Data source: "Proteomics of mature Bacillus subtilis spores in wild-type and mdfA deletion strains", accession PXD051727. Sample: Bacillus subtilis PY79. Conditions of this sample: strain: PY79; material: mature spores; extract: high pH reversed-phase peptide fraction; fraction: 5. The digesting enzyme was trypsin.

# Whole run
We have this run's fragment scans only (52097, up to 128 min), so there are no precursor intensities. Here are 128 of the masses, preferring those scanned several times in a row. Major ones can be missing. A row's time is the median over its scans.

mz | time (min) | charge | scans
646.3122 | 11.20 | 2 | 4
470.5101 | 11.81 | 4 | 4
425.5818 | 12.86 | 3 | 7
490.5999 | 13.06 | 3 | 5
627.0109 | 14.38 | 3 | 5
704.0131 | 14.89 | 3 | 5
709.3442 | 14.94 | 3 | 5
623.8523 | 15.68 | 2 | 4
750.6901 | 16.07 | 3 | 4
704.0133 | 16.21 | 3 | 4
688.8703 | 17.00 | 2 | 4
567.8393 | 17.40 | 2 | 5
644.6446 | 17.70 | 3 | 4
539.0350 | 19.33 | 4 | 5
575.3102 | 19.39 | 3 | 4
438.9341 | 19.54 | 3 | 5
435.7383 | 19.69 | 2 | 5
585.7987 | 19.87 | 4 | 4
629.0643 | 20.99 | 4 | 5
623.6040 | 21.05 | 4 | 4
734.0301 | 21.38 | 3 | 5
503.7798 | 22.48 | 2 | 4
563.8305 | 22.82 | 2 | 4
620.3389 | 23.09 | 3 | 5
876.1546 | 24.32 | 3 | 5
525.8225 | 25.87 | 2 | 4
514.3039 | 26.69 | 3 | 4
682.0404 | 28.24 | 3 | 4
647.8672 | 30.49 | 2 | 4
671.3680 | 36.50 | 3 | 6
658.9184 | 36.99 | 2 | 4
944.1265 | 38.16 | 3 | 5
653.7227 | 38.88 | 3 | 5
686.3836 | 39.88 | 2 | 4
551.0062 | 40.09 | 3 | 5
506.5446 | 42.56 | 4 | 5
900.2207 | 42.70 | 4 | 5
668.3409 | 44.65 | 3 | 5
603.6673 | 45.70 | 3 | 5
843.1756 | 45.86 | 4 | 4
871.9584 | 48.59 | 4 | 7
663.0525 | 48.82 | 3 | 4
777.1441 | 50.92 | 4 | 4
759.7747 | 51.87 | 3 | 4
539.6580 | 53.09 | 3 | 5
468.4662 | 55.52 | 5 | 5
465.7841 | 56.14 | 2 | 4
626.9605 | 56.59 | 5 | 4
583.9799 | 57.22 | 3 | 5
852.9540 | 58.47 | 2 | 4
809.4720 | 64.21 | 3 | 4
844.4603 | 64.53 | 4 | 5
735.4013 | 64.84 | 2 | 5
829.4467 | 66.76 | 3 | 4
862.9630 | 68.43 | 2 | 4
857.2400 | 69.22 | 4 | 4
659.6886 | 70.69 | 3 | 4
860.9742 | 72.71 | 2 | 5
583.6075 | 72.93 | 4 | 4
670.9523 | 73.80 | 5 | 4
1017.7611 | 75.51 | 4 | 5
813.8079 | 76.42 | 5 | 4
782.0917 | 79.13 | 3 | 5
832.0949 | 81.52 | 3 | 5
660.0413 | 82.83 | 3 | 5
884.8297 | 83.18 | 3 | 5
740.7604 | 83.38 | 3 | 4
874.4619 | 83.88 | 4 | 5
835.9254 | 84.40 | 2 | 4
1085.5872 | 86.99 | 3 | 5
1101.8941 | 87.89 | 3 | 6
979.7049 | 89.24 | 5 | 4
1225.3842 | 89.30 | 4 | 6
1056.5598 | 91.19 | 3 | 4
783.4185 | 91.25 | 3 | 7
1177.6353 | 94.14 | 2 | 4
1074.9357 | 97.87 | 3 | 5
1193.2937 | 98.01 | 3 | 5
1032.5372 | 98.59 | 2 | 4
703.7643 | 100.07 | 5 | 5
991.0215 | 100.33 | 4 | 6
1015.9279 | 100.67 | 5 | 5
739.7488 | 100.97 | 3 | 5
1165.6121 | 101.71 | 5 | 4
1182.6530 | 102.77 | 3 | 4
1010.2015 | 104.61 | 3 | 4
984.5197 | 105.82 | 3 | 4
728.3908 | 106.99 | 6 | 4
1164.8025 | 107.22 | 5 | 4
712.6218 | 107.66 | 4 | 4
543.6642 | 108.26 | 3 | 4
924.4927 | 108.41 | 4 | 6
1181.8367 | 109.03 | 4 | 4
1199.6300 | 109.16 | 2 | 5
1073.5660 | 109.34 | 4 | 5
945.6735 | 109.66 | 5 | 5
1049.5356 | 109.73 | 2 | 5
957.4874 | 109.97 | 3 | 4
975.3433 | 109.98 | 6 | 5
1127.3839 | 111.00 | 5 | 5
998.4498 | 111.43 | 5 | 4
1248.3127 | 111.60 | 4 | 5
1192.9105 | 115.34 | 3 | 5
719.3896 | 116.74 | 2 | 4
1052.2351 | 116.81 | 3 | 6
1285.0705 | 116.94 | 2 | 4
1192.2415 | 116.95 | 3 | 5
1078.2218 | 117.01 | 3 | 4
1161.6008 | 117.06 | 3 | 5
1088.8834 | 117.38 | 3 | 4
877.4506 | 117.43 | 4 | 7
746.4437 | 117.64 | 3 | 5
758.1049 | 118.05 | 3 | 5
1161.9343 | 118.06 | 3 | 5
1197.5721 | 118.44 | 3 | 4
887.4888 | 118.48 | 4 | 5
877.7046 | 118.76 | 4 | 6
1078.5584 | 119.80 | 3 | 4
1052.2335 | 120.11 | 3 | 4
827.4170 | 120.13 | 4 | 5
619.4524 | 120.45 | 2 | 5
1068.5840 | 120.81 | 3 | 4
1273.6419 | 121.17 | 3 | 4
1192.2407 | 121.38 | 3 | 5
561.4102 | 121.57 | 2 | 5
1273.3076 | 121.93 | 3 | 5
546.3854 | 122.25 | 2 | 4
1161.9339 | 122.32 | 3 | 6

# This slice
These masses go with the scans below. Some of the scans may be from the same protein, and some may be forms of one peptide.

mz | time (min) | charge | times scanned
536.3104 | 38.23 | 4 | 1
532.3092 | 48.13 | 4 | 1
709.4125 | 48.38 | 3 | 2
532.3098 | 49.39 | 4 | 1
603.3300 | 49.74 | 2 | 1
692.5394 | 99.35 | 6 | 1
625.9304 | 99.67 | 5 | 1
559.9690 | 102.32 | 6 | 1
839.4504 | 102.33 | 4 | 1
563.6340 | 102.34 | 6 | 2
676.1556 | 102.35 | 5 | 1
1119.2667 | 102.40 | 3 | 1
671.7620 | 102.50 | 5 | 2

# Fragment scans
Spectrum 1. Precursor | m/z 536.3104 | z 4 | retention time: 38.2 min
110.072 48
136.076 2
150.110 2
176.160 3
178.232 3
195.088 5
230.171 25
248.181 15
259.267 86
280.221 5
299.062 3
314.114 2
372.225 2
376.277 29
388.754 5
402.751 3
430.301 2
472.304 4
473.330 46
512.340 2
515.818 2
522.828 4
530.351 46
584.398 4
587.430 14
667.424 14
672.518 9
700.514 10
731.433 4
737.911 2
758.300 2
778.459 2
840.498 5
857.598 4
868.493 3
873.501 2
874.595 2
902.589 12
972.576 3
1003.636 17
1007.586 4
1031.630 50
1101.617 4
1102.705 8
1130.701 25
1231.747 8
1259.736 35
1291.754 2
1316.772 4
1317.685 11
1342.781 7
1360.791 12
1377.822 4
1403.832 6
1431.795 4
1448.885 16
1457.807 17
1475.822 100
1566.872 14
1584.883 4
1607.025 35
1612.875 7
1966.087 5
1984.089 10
Shortlist:
- [TMT6plex]-K[TMT6plex]IW[Oxidation]EVETDHGPK[TMT6plex] (high, 90%)
From: Spore coat protein S (cotS, P46914)
Fragment ions:
110.072 48 imm. H
136.076 2 unassigned
150.110 2 unassigned
176.160 3 unassigned
178.232 3 unassigned
195.088 5 int. HG
230.171 25 whole tag
248.181 15 unassigned
259.267 86 unassigned
280.221 5 unassigned
299.062 3 unassigned
314.114 2 unassigned
372.225 2 unassigned
376.277 29 y1
388.754 5 unassigned
402.751 3 unassigned
430.301 2 unassigned
472.304 4 unassigned
473.330 46 y2
512.340 2 y3-18
515.818 2 unassigned
522.828 4 unassigned
530.351 46 y3
584.398 4 unassigned
587.430 14 b1
667.424 14 unassigned
672.518 9 a2
700.514 10 b2
731.433 4 unassigned
737.911 2 unassigned
758.300 2 unassigned
778.459 2 unassigned
840.498 5 unassigned
857.598 4 unassigned
868.493 3 unassigned
873.501 2 unassigned
874.595 2 a3
902.589 12 b3
972.576 3 unassigned
1003.636 17 a4
1007.586 4 unassigned
1031.630 50 b4
1101.617 4 unassigned
1102.705 8 a5
1130.701 25 b5
1231.747 8 a6
1259.736 35 b6
1291.754 2 unassigned
1316.772 4 unassigned
1317.685 11 unassigned
1342.781 7 b7-18
1360.791 12 b7
1377.822 4 unassigned
1403.832 6 unassigned
1431.795 4 unassigned
1448.885 16 unassigned
1457.807 17 b8-18
1475.822 100 b8
1566.872 14 unassigned
1584.883 4 a9
1607.025 35 unassigned
1612.875 7 b9
1966.087 5 unassigned
1984.089 10 unassigned

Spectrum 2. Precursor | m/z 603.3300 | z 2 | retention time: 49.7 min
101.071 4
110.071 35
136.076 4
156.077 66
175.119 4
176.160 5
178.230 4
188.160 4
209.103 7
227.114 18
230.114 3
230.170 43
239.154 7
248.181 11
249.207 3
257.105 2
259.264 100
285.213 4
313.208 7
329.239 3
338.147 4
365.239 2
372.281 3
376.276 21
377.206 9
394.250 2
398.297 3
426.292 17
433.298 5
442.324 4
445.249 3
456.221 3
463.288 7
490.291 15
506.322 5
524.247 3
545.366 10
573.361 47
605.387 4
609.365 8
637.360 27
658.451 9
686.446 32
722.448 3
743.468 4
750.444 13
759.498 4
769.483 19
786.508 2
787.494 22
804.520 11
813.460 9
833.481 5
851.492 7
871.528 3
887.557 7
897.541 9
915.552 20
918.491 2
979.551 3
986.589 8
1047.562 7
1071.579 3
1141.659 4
Shortlist:
- [TMT6plex]-M[Oxidation]LFITQAH (very high, 99%)
From: Spore coat protein S (cotS, P46914)
Fragment ions:
101.071 4 imm. Q
110.071 35 imm. H
136.076 4 unassigned
156.077 66 y1
175.119 4 unassigned
176.160 5 unassigned
178.230 4 unassigned
188.160 4 unassigned
209.103 7 y2-18
227.114 18 y2
230.114 3 unassigned
230.170 43 whole tag
239.154 7 unassigned
248.181 11 unassigned
249.207 3 unassigned
257.105 2 unassigned
259.264 100 unassigned
285.213 4 unassigned
313.208 7 unassigned
329.239 3 unassigned
338.147 4 y3-17
365.239 2 unassigned
372.281 3 unassigned
376.276 21 unassigned
377.206 9 b1
394.250 2 unassigned
398.297 3 unassigned
426.292 17 b2-64
433.298 5 unassigned
442.324 4 unassigned
445.249 3 unassigned
456.221 3 y4
463.288 7 unassigned
490.291 15 b2
506.322 5 unassigned
524.247 3 unassigned
545.366 10 unassigned
573.361 47 b3-64
605.387 4 unassigned
609.365 8 a3
637.360 27 b3
658.451 9 unassigned
686.446 32 b4-64
722.448 3 a4
743.468 4 unassigned
750.444 13 b4
759.498 4 unassigned
769.483 19 unassigned
786.508 2 unassigned
787.494 22 b5-64
804.520 11 unassigned
813.460 9 unassigned
833.481 5 b5-18
851.492 7 b5
871.528 3 unassigned
887.557 7 unassigned
897.541 9 unassigned
915.552 20 b6-64
918.491 2 unassigned
979.551 3 b6
986.589 8 b7-64
1047.562 7 unassigned
1071.579 3 unassigned
1141.659 4 unassigned

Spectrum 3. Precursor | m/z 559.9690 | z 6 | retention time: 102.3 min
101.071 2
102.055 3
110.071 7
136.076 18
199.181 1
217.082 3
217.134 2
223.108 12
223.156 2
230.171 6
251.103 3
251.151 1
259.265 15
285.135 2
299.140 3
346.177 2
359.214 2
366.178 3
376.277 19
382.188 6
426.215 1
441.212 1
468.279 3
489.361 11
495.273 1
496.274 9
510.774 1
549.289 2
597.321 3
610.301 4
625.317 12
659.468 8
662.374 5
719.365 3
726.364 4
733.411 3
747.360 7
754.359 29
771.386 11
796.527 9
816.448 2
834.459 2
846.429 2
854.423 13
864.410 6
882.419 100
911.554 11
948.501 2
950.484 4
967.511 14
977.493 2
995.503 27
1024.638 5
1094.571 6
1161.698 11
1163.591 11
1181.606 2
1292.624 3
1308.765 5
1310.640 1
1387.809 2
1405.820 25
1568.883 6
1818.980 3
Shortlist:
- [TMT6plex]-EHEEQIVSEILSYYPFHIDHVALK[TMT6plex] (very high, 99%)
From: Spore coat protein S (cotS, P46914)
Fragment ions:
101.071 2 imm. Q
102.055 3 imm. E
110.071 7 imm. H
136.076 18 imm. Y
199.181 1 unassigned
217.082 3 int. SE
217.134 2 unassigned
223.108 12 int. SY-28
223.156 2 int. HI-28
230.171 6 whole tag
251.103 3 int. SY
251.151 1 int. HI
259.265 15 unassigned
285.135 2 int. FH
299.140 3 unassigned
346.177 2 unassigned
359.214 2 b1
366.178 3 int. HID
376.277 19 y1
382.188 6 int. PFH
426.215 1 unassigned
441.212 1 unassigned
468.279 3 a2
489.361 11 y2
495.273 1 int. PFHI
496.274 9 b2
510.774 1 unassigned
549.289 2 unassigned
597.321 3 a3
610.301 4 int. PFHID
625.317 12 b3
659.468 8 y4
662.374 5 unassigned
719.365 3 unassigned
726.364 4 a4
733.411 3 unassigned
747.360 7 int. PFHIDH
754.359 29 b4
771.386 11 unassigned
796.527 9 y5
816.448 2 unassigned
834.459 2 unassigned
846.429 2 unassigned
854.423 13 a5
864.410 6 b5-18
882.419 100 b5
911.554 11 y6
948.501 2 unassigned
950.484 4 unassigned
967.511 14 a6
977.493 2 b6-18
995.503 27 b6
1024.638 5 y7
1094.571 6 b7
1161.698 11 y8
1163.591 11 b8-18
1181.606 2 b8
1292.624 3 unassigned
1308.765 5 y9
1310.640 1 b9
1387.809 2 y10-18
1405.820 25 y10
1568.883 6 y11
1818.980 3 y13

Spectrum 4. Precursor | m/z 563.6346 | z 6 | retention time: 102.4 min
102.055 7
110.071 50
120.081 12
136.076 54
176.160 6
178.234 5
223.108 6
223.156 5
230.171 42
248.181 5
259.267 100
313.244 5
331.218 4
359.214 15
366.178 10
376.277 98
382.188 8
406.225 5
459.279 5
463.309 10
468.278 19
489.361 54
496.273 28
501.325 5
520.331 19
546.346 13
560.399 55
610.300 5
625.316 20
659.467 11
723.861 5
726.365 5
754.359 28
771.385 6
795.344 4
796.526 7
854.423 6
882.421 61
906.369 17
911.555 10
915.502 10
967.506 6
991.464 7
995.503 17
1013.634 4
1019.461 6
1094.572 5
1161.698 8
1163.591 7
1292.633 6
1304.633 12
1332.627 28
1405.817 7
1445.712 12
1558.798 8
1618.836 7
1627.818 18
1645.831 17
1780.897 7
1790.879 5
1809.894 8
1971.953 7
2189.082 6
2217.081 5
Against scan 3, this peptide measures about 21.99 Da heavier. The peaks in common include scan 3's b7, y1, y2, y4, y5, y6, y8 and y10. Moved by the same mass: that scan's b9 to 1332.627.
Shortlist:
- [TMT6plex]-EHEEQIVSEILSYYPFHIDHVALK[TMT6plex] with a sodium ion in place of a proton (+21.982 Da); the site is not settled (high, 90%)
From: Spore coat protein S (cotS, P46914)
Fragment ions:
102.055 7 imm. E
110.071 50 imm. H
120.081 12 imm. F
136.076 54 imm. Y
176.160 6 unassigned
178.234 5 unassigned
223.108 6 unassigned
223.156 5 unassigned
230.171 42 whole tag
248.181 5 unassigned
259.267 100 unassigned
313.244 5 unassigned
331.218 4 a1
359.214 15 b1
366.178 10 int. HID
376.277 98 y1
382.188 8 int. PFH
406.225 5 unassigned
459.279 5 unassigned
463.309 10 unassigned
468.278 19 a2
489.361 54 y2
496.273 28 b2
501.325 5 unassigned
520.331 19 unassigned
546.346 13 unassigned
560.399 55 y3
610.300 5 int. PFHID
625.316 20 b3
659.467 11 y4
723.861 5 unassigned
726.365 5 a4
754.359 28 b4
771.385 6 b11-17(2+)
795.344 4 unassigned
796.526 7 y5
854.423 6 a5
882.421 61 b5
906.369 17 unassigned
911.555 10 y6
915.502 10 unassigned
967.506 6 a6
991.464 7 unassigned
995.503 17 b6
1013.634 4 unassigned
1019.461 6 unassigned
1094.572 5 b7
1161.698 8 y8
1163.591 7 b8-18
1292.633 6 unassigned
1304.633 12 a9
1332.627 28 b9
1405.817 7 y10
1445.712 12 b10
1558.798 8 b11
1618.836 7 unassigned
1627.818 18 b12-18
1645.831 17 b12
1780.897 7 unassigned
1790.879 5 b13-18
1809.894 8 unassigned
1971.953 7 b14
2189.082 6 unassigned
2217.081 5 unassigned

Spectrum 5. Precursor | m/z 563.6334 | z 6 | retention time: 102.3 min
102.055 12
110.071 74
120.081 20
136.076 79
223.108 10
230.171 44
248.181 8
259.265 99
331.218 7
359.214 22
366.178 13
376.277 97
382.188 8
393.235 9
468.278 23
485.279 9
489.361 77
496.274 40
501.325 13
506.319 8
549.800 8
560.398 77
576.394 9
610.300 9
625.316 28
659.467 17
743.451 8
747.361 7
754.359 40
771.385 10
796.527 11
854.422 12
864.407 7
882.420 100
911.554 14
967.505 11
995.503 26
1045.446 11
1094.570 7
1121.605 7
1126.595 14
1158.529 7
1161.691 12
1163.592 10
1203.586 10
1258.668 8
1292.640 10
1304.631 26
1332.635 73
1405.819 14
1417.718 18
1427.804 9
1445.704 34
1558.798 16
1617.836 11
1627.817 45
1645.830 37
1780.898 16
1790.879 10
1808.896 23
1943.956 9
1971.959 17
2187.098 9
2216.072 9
Same precursor as scan 4 and at about the same time. Shared peaks include that scan's y1, y2, y3, y4, y5, y6, y8 and y10.
Shortlist:
- [TMT6plex]-EHEEQIVSEILSYYPFHIDHVALK[TMT6plex] + a sodium ion in place of a proton (+21.982 Da) (site open) (high, 90%)
From: Spore coat protein S (cotS, P46914)
Fragment ions:
102.055 12 imm. E
110.071 74 imm. H
120.081 20 imm. F
136.076 79 imm. Y
223.108 10 unassigned
230.171 44 whole tag
248.181 8 unassigned
259.265 99 unassigned
331.218 7 a1
359.214 22 b1
366.178 13 int. HID
376.277 97 y1
382.188 8 int. PFH
393.235 9 unassigned
468.278 23 a2
485.279 9 unassigned
489.361 77 y2
496.274 40 b2
501.325 13 unassigned
506.319 8 unassigned
549.800 8 unassigned
560.398 77 y3
576.394 9 unassigned
610.300 9 int. PFHID
625.316 28 b3
659.467 17 y4
743.451 8 unassigned
747.361 7 int. PFHIDH
754.359 40 b4
771.385 10 b11-17(2+)
796.527 11 y5
854.422 12 a5
864.407 7 b5-18
882.420 100 b5
911.554 14 y6
967.505 11 a6
995.503 26 b6
1045.446 11 unassigned
1094.570 7 b7
1121.605 7 unassigned
1126.595 14 unassigned
1158.529 7 unassigned
1161.691 12 y8
1163.592 10 b8-18
1203.586 10 unassigned
1258.668 8 unassigned
1292.640 10 unassigned
1304.631 26 a9
1332.635 73 b9
1405.819 14 y10
1417.718 18 a10
1427.804 9 unassigned
1445.704 34 b10
1558.798 16 b11
1617.836 11 a12
1627.817 45 b12-18
1645.830 37 b12
1780.898 16 a13
1790.879 10 b13-18
1808.896 23 b13
1943.956 9 a14
1971.959 17 b14
2187.098 9 unassigned
2216.072 9 b16

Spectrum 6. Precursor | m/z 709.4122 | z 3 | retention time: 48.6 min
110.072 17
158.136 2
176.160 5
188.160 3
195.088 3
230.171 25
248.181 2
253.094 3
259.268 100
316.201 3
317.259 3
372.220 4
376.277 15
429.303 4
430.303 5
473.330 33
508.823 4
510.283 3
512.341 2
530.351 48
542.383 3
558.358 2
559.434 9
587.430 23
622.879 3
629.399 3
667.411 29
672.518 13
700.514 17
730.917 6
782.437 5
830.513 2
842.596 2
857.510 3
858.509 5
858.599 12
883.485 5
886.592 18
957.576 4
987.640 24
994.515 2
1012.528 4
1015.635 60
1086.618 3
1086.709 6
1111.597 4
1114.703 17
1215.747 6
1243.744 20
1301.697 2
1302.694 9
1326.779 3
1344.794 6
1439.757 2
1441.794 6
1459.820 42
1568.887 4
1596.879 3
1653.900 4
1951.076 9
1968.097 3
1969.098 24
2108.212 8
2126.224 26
Against scan 1, the neutral mass is about 16.00 Da lighter. Shared peaks include that scan's b1, b2, y1, y2 and y3. Moved by the same mass: that scan's b3 to 886.592, b4 to 1015.635, b5 to 1114.703, b6 to 1243.744, b7 to 1344.794.
Shortlist:
- [TMT6plex]-K[TMT6plex]IWEVETDHGPK[TMT6plex] (very high, 99%)
From: Spore coat protein S (cotS, P46914)
Fragment ions:
110.072 17 imm. H
158.136 2 unassigned
176.160 5 unassigned
188.160 3 unassigned
195.088 3 int. HG
230.171 25 whole tag
248.181 2 unassigned
253.094 3 int. DH
259.268 100 unassigned
316.201 3 unassigned
317.259 3 unassigned
372.220 4 unassigned
376.277 15 y1
429.303 4 unassigned
430.303 5 unassigned
473.330 33 y2
508.823 4 unassigned
510.283 3 unassigned
512.341 2 y3-18
530.351 48 y3
542.383 3 unassigned
558.358 2 unassigned
559.434 9 a1
587.430 23 b1
622.879 3 unassigned
629.399 3 unassigned
667.411 29 y4
672.518 13 a2
700.514 17 b2
730.917 6 unassigned
782.437 5 y5
830.513 2 unassigned
842.596 2 unassigned
857.510 3 unassigned
858.509 5 unassigned
858.599 12 a3
883.485 5 y6
886.592 18 b3
957.576 4 unassigned
987.640 24 a4
994.515 2 y7-18
1012.528 4 y7
1015.635 60 b4
1086.618 3 unassigned
1086.709 6 a5
1111.597 4 y8
1114.703 17 b5
1215.747 6 a6
1243.744 20 b6
1301.697 2 unassigned
1302.694 9 unassigned
1326.779 3 b7-18
1344.794 6 b7
1439.757 2 unassigned
1441.794 6 unassigned
1459.820 42 b8
1568.887 4 a9
1596.879 3 b9
1653.900 4 b10
1951.076 9 unassigned
1968.097 3 unassigned
1969.098 24 unassigned
2108.212 8 unassigned
2126.224 26 prec

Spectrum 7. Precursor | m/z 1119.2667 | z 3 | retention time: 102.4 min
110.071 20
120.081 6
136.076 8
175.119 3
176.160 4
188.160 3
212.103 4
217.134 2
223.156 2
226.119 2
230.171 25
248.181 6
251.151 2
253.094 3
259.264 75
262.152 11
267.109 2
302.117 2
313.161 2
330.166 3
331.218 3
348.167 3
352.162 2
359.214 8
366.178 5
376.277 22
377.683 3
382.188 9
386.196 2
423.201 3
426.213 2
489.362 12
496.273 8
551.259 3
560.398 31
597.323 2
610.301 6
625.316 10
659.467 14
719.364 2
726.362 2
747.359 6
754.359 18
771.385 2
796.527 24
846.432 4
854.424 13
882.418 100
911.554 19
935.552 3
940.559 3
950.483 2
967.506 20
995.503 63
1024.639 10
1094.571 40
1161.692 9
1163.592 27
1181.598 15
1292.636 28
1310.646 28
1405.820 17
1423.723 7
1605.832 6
Shortlist:
- [TMT6plex]-EHEEQIVSEILSYYPFHIDHVALK[TMT6plex] with an M+1 precursor (very high, 99%)
From: Spore coat protein S (cotS, P46914)
Fragment ions:
110.071 20 imm. H
120.081 6 imm. F
136.076 8 imm. Y
175.119 3 unassigned
176.160 4 unassigned
188.160 3 unassigned
212.103 4 unassigned
217.134 2 unassigned
223.156 2 int. HI-28
226.119 2 unassigned
230.171 25 whole tag
248.181 6 unassigned
251.151 2 int. HI
253.094 3 int. DH
259.264 75 unassigned
262.152 11 unassigned
267.109 2 int. HE
302.117 2 unassigned
313.161 2 b3(2+)
330.166 3 int. SEI
331.218 3 a1
348.167 3 unassigned
352.162 2 int. DHV
359.214 8 b1
366.178 5 int. HID
376.277 22 y1
377.683 3 b4(2+)
382.188 9 int. PFH
386.196 2 unassigned
423.201 3 int. DHVA
426.213 2 unassigned
489.362 12 y2
496.273 8 b2
551.259 3 unassigned
560.398 31 y3
597.323 2 a3
610.301 6 int. PFHID
625.316 10 b3
659.467 14 y4
719.364 2 unassigned
726.362 2 a4
747.359 6 int. PFHIDH
754.359 18 b4
771.385 2 unassigned
796.527 24 y5
846.432 4 unassigned
854.424 13 a5
882.418 100 b5
911.554 19 y6
935.552 3 unassigned
940.559 3 unassigned
950.483 2 unassigned
967.506 20 a6
995.503 63 b6
1024.639 10 y7
1094.571 40 b7
1161.692 9 y8
1163.592 27 b8-18
1181.598 15 b8
1292.636 28 b9-18
1310.646 28 b9
1405.820 17 y10
1423.723 7 b10
1605.832 6 b12-18

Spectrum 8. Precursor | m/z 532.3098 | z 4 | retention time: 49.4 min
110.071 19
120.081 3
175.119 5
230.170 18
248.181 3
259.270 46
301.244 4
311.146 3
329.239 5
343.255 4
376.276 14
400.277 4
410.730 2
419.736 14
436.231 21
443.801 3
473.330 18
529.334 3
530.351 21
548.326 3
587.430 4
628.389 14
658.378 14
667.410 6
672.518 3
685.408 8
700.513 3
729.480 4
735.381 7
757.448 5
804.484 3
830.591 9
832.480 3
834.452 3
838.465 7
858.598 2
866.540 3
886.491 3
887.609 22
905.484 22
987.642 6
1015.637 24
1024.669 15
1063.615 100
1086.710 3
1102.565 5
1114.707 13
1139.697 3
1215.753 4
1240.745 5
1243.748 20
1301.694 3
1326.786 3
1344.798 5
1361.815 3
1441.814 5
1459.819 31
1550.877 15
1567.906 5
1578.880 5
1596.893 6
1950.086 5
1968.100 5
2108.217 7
The same neutral mass as scan 6, in a different charge state. Recurring here: that scan's b6, b7, b8, b9, y1, y2, y3 and y4.
Shortlist:
- [TMT6plex]-K[TMT6plex]IWEVETDHGPK[TMT6plex] (very high, 99%)
From: Spore coat protein S (cotS, P46914)
Fragment ions:
110.071 19 imm. H
120.081 3 unassigned
175.119 5 unassigned
230.170 18 whole tag
248.181 3 unassigned
259.270 46 unassigned
301.244 4 unassigned
311.146 3 unassigned
329.239 5 unassigned
343.255 4 unassigned
376.276 14 y1
400.277 4 unassigned
410.730 2 unassigned
419.736 14 unassigned
436.231 21 unassigned
443.801 3 b3(2+)
473.330 18 y2
529.334 3 unassigned
530.351 21 y3
548.326 3 unassigned
587.430 4 b1
628.389 14 unassigned
658.378 14 unassigned
667.410 6 y4
672.518 3 a2
685.408 8 unassigned
700.513 3 b2
729.480 4 unassigned
735.381 7 unassigned
757.448 5 unassigned
804.484 3 unassigned
830.591 9 unassigned
832.480 3 unassigned
834.452 3 unassigned
838.465 7 unassigned
858.598 2 a3
866.540 3 unassigned
886.491 3 unassigned
887.609 22 unassigned
905.484 22 unassigned
987.642 6 a4
1015.637 24 b4
1024.669 15 unassigned
1063.615 100 prec(2+)
1086.710 3 a5
1102.565 5 unassigned
1114.707 13 b5
1139.697 3 unassigned
1215.753 4 a6
1240.745 5 unassigned
1243.748 20 b6
1301.694 3 unassigned
1326.786 3 b7-18
1344.798 5 b7
1361.815 3 unassigned
1441.814 5 b8-18
1459.819 31 b8
1550.877 15 unassigned
1567.906 5 unassigned
1578.880 5 b9-18
1596.893 6 b9
1950.086 5 unassigned
1968.100 5 unassigned
2108.217 7 unassigned

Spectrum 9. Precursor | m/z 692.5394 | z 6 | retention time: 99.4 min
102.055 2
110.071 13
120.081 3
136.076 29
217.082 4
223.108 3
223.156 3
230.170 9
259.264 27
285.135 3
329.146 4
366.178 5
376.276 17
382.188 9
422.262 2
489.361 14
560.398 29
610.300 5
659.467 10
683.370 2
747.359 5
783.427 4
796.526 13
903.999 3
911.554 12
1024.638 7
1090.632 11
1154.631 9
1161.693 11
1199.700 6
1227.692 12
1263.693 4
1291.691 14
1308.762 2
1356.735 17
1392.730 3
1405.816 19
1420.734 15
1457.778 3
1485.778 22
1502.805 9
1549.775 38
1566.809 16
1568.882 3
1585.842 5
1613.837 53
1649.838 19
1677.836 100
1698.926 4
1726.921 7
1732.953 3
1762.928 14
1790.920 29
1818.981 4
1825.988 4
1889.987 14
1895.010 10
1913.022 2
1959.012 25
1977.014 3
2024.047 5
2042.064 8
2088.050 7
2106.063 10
Against scan 3, this peptide measures about 795.42 Da heavier. The peaks in common include that scan's y5, y6, y7, y8, y9, y10, y11 and y13. Moved by the same mass: scan 3's b1 to 1154.631 (b5 here), b2 to 1291.691 (b6 here), b3 to 1420.734 (b7 here), b4 to 1549.775 (b8 here), b5 to 1677.836 (b9 here).
Shortlist:
- [TMT6plex]-M[Oxidation]YQK[TMT6plex]EHEEQIVSEILSYYPFHIDHVALK[TMT6plex] (very high, 99%)
From: Spore coat protein S (cotS, P46914)
Fragment ions:
102.055 2 imm. E
110.071 13 imm. H
120.081 3 imm. F
136.076 29 imm. Y
217.082 4 int. SE
223.108 3 unassigned
223.156 3 unassigned
230.170 9 whole tag
259.264 27 unassigned
285.135 3 int. FH
329.146 4 unassigned
366.178 5 int. HID
376.276 17 y1
382.188 9 int. PFH
422.262 2 unassigned
489.361 14 y2
560.398 29 y3
610.300 5 int. PFHID
659.467 10 y4
683.370 2 unassigned
747.359 5 int. PFHIDH
783.427 4 unassigned
796.526 13 y5
903.999 3 unassigned
911.554 12 y6
1024.638 7 y7
1090.632 11 b5-64
1154.631 9 b5
1161.693 11 y8
1199.700 6 unassigned
1227.692 12 b6-64
1263.693 4 a6
1291.691 14 b6
1308.762 2 y9
1356.735 17 y21-18(2+)
1392.730 3 a7
1405.816 19 y10
1420.734 15 b7
1457.778 3 unassigned
1485.778 22 b8-64
1502.805 9 unassigned
1549.775 38 b8
1566.809 16 unassigned
1568.882 3 y11
1585.842 5 unassigned
1613.837 53 b9-64
1649.838 19 a9
1677.836 100 b9
1698.926 4 unassigned
1726.921 7 b10-64
1732.953 3 y25-18(2+)
1762.928 14 a10
1790.920 29 b10
1818.981 4 y13
1825.988 4 b11-64
1889.987 14 b11
1895.010 10 unassigned
1913.022 2 b12-64
1959.012 25 b12-18
1977.014 3 b12
2024.047 5 unassigned
2042.064 8 b13-64
2088.050 7 b13-18
2106.063 10 b13

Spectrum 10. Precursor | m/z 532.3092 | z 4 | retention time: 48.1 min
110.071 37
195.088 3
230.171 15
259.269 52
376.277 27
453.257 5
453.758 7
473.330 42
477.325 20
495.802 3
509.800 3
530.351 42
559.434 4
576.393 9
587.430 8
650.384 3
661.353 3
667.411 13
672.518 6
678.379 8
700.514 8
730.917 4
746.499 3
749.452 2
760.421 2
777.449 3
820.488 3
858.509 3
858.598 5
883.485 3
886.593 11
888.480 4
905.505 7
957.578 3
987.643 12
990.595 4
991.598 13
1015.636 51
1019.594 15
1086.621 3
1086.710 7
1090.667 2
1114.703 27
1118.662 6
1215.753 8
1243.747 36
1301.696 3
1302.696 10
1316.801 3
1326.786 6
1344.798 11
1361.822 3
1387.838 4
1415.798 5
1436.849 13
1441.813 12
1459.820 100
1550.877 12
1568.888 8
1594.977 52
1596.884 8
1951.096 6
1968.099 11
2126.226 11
The same precursor as scan 8. The peaks in common include scan 8's b6, b7, b8, b9, y1, y2, y3 and y4.
Shortlist:
- [TMT6plex]-K[TMT6plex]IWEVETDHGPK[TMT6plex] (very high, 99%)
From: Spore coat protein S (cotS, P46914)
Fragment ions:
110.071 37 imm. H
195.088 3 int. HG
230.171 15 whole tag
259.269 52 unassigned
376.277 27 y1
453.257 5 unassigned
453.758 7 unassigned
473.330 42 y2
477.325 20 unassigned
495.802 3 unassigned
509.800 3 unassigned
530.351 42 y3
559.434 4 a1
576.393 9 unassigned
587.430 8 b1
650.384 3 y4-17
661.353 3 unassigned
667.411 13 y4
672.518 6 a2
678.379 8 unassigned
700.514 8 b2
730.917 4 unassigned
746.499 3 unassigned
749.452 2 unassigned
760.421 2 unassigned
777.449 3 unassigned
820.488 3 unassigned
858.509 3 unassigned
858.598 5 a3
883.485 3 y6
886.593 11 b3
888.480 4 unassigned
905.505 7 unassigned
957.578 3 unassigned
987.643 12 a4
990.595 4 unassigned
991.598 13 unassigned
1015.636 51 b4
1019.594 15 unassigned
1086.621 3 unassigned
1086.710 7 a5
1090.667 2 unassigned
1114.703 27 b5
1118.662 6 unassigned
1215.753 8 a6
1243.747 36 b6
1301.696 3 unassigned
1302.696 10 unassigned
1316.801 3 a7
1326.786 6 b7-18
1344.798 11 b7
1361.822 3 unassigned
1387.838 4 unassigned
1415.798 5 unassigned
1436.849 13 unassigned
1441.813 12 b8-18
1459.820 100 b8
1550.877 12 unassigned
1568.888 8 a9
1594.977 52 unassigned
1596.884 8 b9
1951.096 6 unassigned
1968.099 11 unassigned
2126.226 11 prec

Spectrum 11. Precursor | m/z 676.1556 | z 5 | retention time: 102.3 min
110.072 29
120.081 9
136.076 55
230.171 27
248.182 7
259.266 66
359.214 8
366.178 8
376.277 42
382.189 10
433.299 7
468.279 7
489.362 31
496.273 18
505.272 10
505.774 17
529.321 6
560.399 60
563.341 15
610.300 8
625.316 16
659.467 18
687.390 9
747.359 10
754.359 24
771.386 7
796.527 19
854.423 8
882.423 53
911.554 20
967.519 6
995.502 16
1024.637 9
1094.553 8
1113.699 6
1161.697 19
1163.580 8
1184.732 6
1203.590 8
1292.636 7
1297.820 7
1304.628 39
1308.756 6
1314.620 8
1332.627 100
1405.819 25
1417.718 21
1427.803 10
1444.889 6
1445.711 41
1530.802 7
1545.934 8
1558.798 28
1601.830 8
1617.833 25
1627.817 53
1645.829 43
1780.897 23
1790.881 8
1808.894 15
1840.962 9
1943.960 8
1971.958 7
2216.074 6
The same neutral mass as scan 5, at another charge and at about the same time. Recurring here: scan 5's y1, y2, y3, y4, y5, y6, y8 and y10.
Shortlist:
- [TMT6plex]-EHEEQIVSEILSYYPFHIDHVALK[TMT6plex] with a sodium ion in place of a proton (+21.982 Da) (unlocalised) (high, 90%)
From: Spore coat protein S (cotS, P46914)
Fragment ions:
110.072 29 imm. H
120.081 9 imm. F
136.076 55 imm. Y
230.171 27 whole tag
248.182 7 unassigned
259.266 66 unassigned
359.214 8 b1
366.178 8 int. HID
376.277 42 y1
382.189 10 int. PFH
433.299 7 unassigned
468.279 7 a2
489.362 31 y2
496.273 18 b2
505.272 10 unassigned
505.774 17 unassigned
529.321 6 unassigned
560.399 60 y3
563.341 15 unassigned
610.300 8 int. PFHID
625.316 16 b3
659.467 18 y4
687.390 9 unassigned
747.359 10 int. PFHIDH
754.359 24 b4
771.386 7 b11-17(2+)
796.527 19 y5
854.423 8 a5
882.423 53 b5
911.554 20 y6
967.519 6 unassigned
995.502 16 b6
1024.637 9 y7
1094.553 8 unassigned
1113.699 6 unassigned
1161.697 19 y8
1163.580 8 unassigned
1184.732 6 unassigned
1203.590 8 unassigned
1292.636 7 unassigned
1297.820 7 unassigned
1304.628 39 a9
1308.756 6 y9
1314.620 8 b9-18
1332.627 100 b9
1405.819 25 y10
1417.718 21 a10
1427.803 10 unassigned
1444.889 6 unassigned
1445.711 41 b10
1530.802 7 a11
1545.934 8 unassigned
1558.798 28 b11
1601.830 8 unassigned
1617.833 25 a12
1627.817 53 b12-18
1645.829 43 b12
1780.897 23 a13
1790.881 8 b13-18
1808.894 15 b13
1840.962 9 unassigned
1943.960 8 a14
1971.958 7 b14
2216.074 6 b16

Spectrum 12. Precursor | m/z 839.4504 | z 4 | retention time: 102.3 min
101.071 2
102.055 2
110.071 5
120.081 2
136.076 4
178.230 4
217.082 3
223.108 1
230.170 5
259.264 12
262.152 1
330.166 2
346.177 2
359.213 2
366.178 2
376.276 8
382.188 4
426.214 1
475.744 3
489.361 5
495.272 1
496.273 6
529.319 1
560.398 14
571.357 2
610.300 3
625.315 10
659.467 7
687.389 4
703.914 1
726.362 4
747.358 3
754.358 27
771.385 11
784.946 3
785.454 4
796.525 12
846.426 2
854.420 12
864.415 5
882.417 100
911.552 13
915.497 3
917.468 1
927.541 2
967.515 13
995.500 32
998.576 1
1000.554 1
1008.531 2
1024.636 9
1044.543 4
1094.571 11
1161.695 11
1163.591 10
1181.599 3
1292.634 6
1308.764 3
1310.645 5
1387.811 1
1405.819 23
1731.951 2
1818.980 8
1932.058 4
Same neutral mass as scan 3, in a different charge state and at about the same time. Recurring here: that scan's y4, y5, y6, y7, y8, y9, y10 and y13.
Shortlist:
- [TMT6plex]-EHEEQIVSEILSYYPFHIDHVALK[TMT6plex] (very high, 99%)
From: Spore coat protein S (cotS, P46914)
Fragment ions:
101.071 2 imm. Q
102.055 2 imm. E
110.071 5 imm. H
120.081 2 imm. F
136.076 4 imm. Y
178.230 4 unassigned
217.082 3 int. SE
223.108 1 unassigned
230.170 5 whole tag
259.264 12 unassigned
262.152 1 unassigned
330.166 2 int. SEI
346.177 2 unassigned
359.213 2 b1
366.178 2 int. HID
376.276 8 y1
382.188 4 int. PFH
426.214 1 unassigned
475.744 3 unassigned
489.361 5 y2
495.272 1 int. PFHI
496.273 6 b2
529.319 1 unassigned
560.398 14 y3
571.357 2 unassigned
610.300 3 int. PFHID
625.315 10 b3
659.467 7 y4
687.389 4 unassigned
703.914 1 unassigned
726.362 4 a4
747.358 3 int. PFHIDH
754.358 27 b4
771.385 11 unassigned
784.946 3 y11(2+)
785.454 4 y11(2+)+i
796.525 12 y5
846.426 2 unassigned
854.420 12 a5
864.415 5 unassigned
882.417 100 b5
911.552 13 y6
915.497 3 unassigned
917.468 1 unassigned
927.541 2 unassigned
967.515 13 unassigned
995.500 32 b6
998.576 1 unassigned
1000.554 1 unassigned
1008.531 2 unassigned
1024.636 9 y7
1044.543 4 unassigned
1094.571 11 b7
1161.695 11 y8
1163.591 10 b8-18
1181.599 3 b8
1292.634 6 b9-18
1308.764 3 y9
1310.645 5 b9
1387.811 1 y10-18
1405.819 23 y10
1731.951 2 y12
1818.980 8 y13
1932.058 4 y14

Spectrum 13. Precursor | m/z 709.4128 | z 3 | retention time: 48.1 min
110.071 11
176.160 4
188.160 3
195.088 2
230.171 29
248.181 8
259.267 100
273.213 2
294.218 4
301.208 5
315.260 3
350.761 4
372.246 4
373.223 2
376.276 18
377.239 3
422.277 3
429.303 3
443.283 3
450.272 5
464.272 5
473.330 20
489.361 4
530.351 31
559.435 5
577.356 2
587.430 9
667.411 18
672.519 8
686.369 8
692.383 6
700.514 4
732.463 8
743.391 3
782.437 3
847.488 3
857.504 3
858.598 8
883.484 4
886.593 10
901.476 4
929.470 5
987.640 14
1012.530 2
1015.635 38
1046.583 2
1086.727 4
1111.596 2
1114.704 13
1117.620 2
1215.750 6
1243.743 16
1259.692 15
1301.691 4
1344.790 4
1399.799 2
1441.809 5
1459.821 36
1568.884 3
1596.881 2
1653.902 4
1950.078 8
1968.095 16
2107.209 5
Same precursor as scan 6. The peaks in common include scan 6's y1, y2, y3, y4, y5, y6, y7 and y8.
Shortlist:
- [TMT6plex]-K[TMT6plex]IWEVETDHGPK[TMT6plex] (very high, 99%)
From: Spore coat protein S (cotS, P46914)
Fragment ions:
110.071 11 imm. H
176.160 4 unassigned
188.160 3 unassigned
195.088 2 int. HG
230.171 29 whole tag
248.181 8 unassigned
259.267 100 unassigned
273.213 2 unassigned
294.218 4 b1(2+)
301.208 5 unassigned
315.260 3 unassigned
350.761 4 b2(2+)
372.246 4 unassigned
373.223 2 unassigned
376.276 18 y1
377.239 3 unassigned
422.277 3 unassigned
429.303 3 unassigned
443.283 3 unassigned
450.272 5 unassigned
464.272 5 unassigned
473.330 20 y2
489.361 4 unassigned
530.351 31 y3
559.435 5 a1
577.356 2 unassigned
587.430 9 b1
667.411 18 y4
672.519 8 a2
686.369 8 unassigned
692.383 6 unassigned
700.514 4 b2
732.463 8 unassigned
743.391 3 unassigned
782.437 3 y5
847.488 3 unassigned
857.504 3 unassigned
858.598 8 a3
883.484 4 y6
886.593 10 b3
901.476 4 unassigned
929.470 5 unassigned
987.640 14 a4
1012.530 2 y7
1015.635 38 b4
1046.583 2 unassigned
1086.727 4 unassigned
1111.596 2 y8
1114.704 13 b5
1117.620 2 unassigned
1215.750 6 a6
1243.743 16 b6
1259.692 15 unassigned
1301.691 4 unassigned
1344.790 4 b7
1399.799 2 unassigned
1441.809 5 b8-18
1459.821 36 b8
1568.884 3 a9
1596.881 2 b9
1653.902 4 b10
1950.078 8 unassigned
1968.095 16 unassigned
2107.209 5 unassigned

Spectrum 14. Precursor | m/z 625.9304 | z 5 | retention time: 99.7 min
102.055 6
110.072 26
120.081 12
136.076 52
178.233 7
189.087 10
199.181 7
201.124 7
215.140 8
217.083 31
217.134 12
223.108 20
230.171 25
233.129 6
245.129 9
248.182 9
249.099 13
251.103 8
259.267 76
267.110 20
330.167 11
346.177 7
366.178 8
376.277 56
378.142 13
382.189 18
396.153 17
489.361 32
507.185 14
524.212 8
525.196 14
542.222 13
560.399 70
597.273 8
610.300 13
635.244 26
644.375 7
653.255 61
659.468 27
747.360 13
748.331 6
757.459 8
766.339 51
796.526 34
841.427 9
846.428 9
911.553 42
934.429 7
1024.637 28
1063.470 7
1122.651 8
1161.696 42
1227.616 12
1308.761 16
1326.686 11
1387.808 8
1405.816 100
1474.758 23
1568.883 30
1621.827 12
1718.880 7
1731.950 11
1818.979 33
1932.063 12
Against scan 3, this peptide measures about 229.15 Da lighter. Recurring here: scan 3's y5, y6, y7, y8, y9, y10, y11 and y13. Moved by the same mass: scan 3's b3 to 396.153, b4 to 525.196, b5 to 653.255, b6 to 766.339.
Shortlist:
- EHEEQIVSEILSYYPFHIDHVALK[TMT6plex] (very high, 99%)
From: Spore coat protein S (cotS, P46914)
Fragment ions:
102.055 6 a1
110.072 26 imm. H
120.081 12 imm. F
136.076 52 imm. Y
178.233 7 unassigned
189.087 10 int. SE-28
199.181 7 unassigned
201.124 7 int. LS
215.140 8 unassigned
217.083 31 int. SE
217.134 12 int. PF-28
223.108 20 int. SY-28
230.171 25 whole tag
233.129 6 unassigned
245.129 9 int. PF
248.182 9 unassigned
249.099 13 b2-18
251.103 8 int. SY
259.267 76 unassigned
267.110 20 b2
330.167 11 int. SEI
346.177 7 unassigned
366.178 8 int. HID
376.277 56 y1
378.142 13 b3-18
382.189 18 int. PFH
396.153 17 b3
489.361 32 y2
507.185 14 b4-18
524.212 8 int. HEEQ
525.196 14 b4
542.222 13 unassigned
560.399 70 y3
597.273 8 unassigned
610.300 13 int. PFHID
635.244 26 b5-18
644.375 7 unassigned
653.255 61 b5
659.468 27 y4
747.360 13 int. PFHIDH
748.331 6 b6-18
757.459 8 unassigned
766.339 51 b6
796.526 34 y5
841.427 9 unassigned
846.428 9 unassigned
911.553 42 y6
934.429 7 b8-18
1024.637 28 y7
1063.470 7 b9-18
1122.651 8 unassigned
1161.696 42 y8
1227.616 12 unassigned
1308.761 16 y9
1326.686 11 unassigned
1387.808 8 y10-18
1405.816 100 y10
1474.758 23 unassigned
1568.883 30 y11
1621.827 12 unassigned
1718.880 7 unassigned
1731.950 11 y12
1818.979 33 y13
1932.063 12 y14

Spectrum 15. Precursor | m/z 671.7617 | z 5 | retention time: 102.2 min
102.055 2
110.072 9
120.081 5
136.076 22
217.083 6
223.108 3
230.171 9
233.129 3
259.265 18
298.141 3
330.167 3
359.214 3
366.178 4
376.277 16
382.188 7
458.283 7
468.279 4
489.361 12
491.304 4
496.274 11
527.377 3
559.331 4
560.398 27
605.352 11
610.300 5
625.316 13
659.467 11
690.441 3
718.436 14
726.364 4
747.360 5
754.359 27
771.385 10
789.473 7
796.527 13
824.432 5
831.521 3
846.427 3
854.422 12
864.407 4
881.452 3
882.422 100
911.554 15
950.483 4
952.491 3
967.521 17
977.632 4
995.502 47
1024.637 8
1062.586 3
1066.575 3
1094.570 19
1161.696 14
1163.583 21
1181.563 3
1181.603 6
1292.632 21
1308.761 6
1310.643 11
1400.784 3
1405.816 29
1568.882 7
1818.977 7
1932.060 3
The same neutral mass as scan 12, in a different charge state and at about the same time. The peaks in common include scan 12's y5, y6, y7, y8, y9, y10, y13 and y14.
Shortlist:
- [TMT6plex]-EHEEQIVSEILSYYPFHIDHVALK[TMT6plex] (very high, 99%)
From: Spore coat protein S (cotS, P46914)
Fragment ions:
102.055 2 imm. E
110.072 9 imm. H
120.081 5 imm. F
136.076 22 imm. Y
217.083 6 int. SE
223.108 3 unassigned
230.171 9 whole tag
233.129 3 unassigned
259.265 18 unassigned
298.141 3 unassigned
330.167 3 int. SEI
359.214 3 b1
366.178 4 int. HID
376.277 16 y1
382.188 7 int. PFH
458.283 7 unassigned
468.279 4 a2
489.361 12 y2
491.304 4 unassigned
496.274 11 b2
527.377 3 unassigned
559.331 4 unassigned
560.398 27 y3
605.352 11 unassigned
610.300 5 int. PFHID
625.316 13 b3
659.467 11 y4
690.441 3 unassigned
718.436 14 unassigned
726.364 4 a4
747.360 5 int. PFHIDH
754.359 27 b4
771.385 10 unassigned
789.473 7 unassigned
796.527 13 y5
824.432 5 unassigned
831.521 3 unassigned
846.427 3 unassigned
854.422 12 a5
864.407 4 b5-18
881.452 3 unassigned
882.422 100 b5
911.554 15 y6
950.483 4 unassigned
952.491 3 unassigned
967.521 17 unassigned
977.632 4 unassigned
995.502 47 b6
1024.637 8 y7
1062.586 3 unassigned
1066.575 3 a7
1094.570 19 b7
1161.696 14 y8
1163.583 21 b8-18
1181.563 3 unassigned
1181.603 6 b8
1292.632 21 b9-18
1308.761 6 y9
1310.643 11 b9
1400.784 3 unassigned
1405.816 29 y10
1568.882 7 y11
1818.977 7 y13
1932.060 3 y14

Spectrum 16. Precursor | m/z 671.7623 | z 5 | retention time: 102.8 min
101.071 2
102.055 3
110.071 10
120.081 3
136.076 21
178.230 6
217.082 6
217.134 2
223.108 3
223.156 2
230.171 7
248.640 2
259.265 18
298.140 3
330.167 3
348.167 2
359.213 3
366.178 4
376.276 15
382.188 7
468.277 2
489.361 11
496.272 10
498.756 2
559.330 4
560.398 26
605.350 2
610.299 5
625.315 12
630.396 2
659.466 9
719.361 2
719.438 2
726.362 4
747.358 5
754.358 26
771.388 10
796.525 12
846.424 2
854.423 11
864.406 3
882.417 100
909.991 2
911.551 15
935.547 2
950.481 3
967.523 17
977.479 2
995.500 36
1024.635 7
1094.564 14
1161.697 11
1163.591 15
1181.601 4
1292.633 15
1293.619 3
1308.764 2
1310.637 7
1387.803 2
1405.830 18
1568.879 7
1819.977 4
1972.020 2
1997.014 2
Same neutral mass as scan 12, in a different charge state and at about the same time. Recurring here: scan 12's y2, y3, y4, y5, y6, y7, y8 and y9.
Shortlist:
- [TMT6plex]-EHEEQIVSEILSYYPFHIDHVALK[TMT6plex] (very high, 99%)
From: Spore coat protein S (cotS, P46914)
Fragment ions:
101.071 2 imm. Q
102.055 3 imm. E
110.071 10 imm. H
120.081 3 imm. F
136.076 21 imm. Y
178.230 6 unassigned
217.082 6 int. SE
217.134 2 unassigned
223.108 3 unassigned
223.156 2 unassigned
230.171 7 whole tag
248.640 2 b2(2+)
259.265 18 unassigned
298.140 3 unassigned
330.167 3 int. SEI
348.167 2 unassigned
359.213 3 b1
366.178 4 int. HID
376.276 15 y1
382.188 7 int. PFH
468.277 2 a2
489.361 11 y2
496.272 10 b2
498.756 2 unassigned
559.330 4 unassigned
560.398 26 y3
605.350 2 unassigned
610.299 5 int. PFHID
625.315 12 b3
630.396 2 unassigned
659.466 9 y4
719.361 2 unassigned
719.438 2 unassigned
726.362 4 a4
747.358 5 int. PFHIDH
754.358 26 b4
771.388 10 unassigned
796.525 12 y5
846.424 2 unassigned
854.423 11 a5
864.406 3 b5-18
882.417 100 b5
909.991 2 y13(2+)
911.551 15 y6
935.547 2 unassigned
950.481 3 unassigned
967.523 17 unassigned
977.479 2 unassigned
995.500 36 b6
1024.635 7 y7
1094.564 14 b7
1161.697 11 y8
1163.591 15 b8-18
1181.601 4 b8
1292.633 15 b9-18
1293.619 3 b9-17
1308.764 2 y9
1310.637 7 b9
1387.803 2 y10-18
1405.830 18 unassigned
1568.879 7 y11
1819.977 4 unassigned
1972.020 2 unassigned
1997.014 2 unassigned

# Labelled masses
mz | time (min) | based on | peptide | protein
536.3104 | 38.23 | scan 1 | [TMT6plex]-K[TMT6plex]IW[Oxidation]EVETDHGPK[TMT6plex] | cotS
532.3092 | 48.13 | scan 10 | [TMT6plex]-K[TMT6plex]IWEVETDHGPK[TMT6plex] | cotS
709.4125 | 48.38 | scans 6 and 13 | [TMT6plex]-K[TMT6plex]IWEVETDHGPK[TMT6plex] | cotS
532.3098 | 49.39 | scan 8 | [TMT6plex]-K[TMT6plex]IWEVETDHGPK[TMT6plex] | cotS
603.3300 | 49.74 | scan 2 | [TMT6plex]-M[Oxidation]LFITQAH | cotS
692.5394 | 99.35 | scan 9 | [TMT6plex]-M[Oxidation]YQK[TMT6plex]EHEEQIVSEILSYYPFHIDHVALK[TMT6plex] | cotS
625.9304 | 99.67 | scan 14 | EHEEQIVSEILSYYPFHIDHVALK[TMT6plex] | cotS
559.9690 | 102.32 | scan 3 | [TMT6plex]-EHEEQIVSEILSYYPFHIDHVALK[TMT6plex] | cotS
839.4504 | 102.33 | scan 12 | [TMT6plex]-EHEEQIVSEILSYYPFHIDHVALK[TMT6plex] | cotS
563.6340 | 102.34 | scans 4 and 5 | [TMT6plex]-EHEEQIVSEILSYYPFHIDHVALK[TMT6plex] with a sodium ion in place of a proton (+21.982 Da); the site is not settled | cotS
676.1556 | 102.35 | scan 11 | [TMT6plex]-EHEEQIVSEILSYYPFHIDHVALK[TMT6plex] plus a sodium ion in place of a proton (+21.982 Da), site not determined | cotS
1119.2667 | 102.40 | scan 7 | [TMT6plex]-EHEEQIVSEILSYYPFHIDHVALK[TMT6plex] with an M+1 precursor | cotS
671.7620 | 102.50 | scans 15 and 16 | [TMT6plex]-EHEEQIVSEILSYYPFHIDHVALK[TMT6plex] | cotS

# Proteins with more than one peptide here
- Scans 1, 2, 3, 4, 5, 6, 7, 8, 9, 10, 11, 12, 13, 14, 15 and 16: 4 peptides of Spore coat protein S (cotS, P46914). These scans cover residues 1-28, 35-46 and 58-65 of its 351 residues.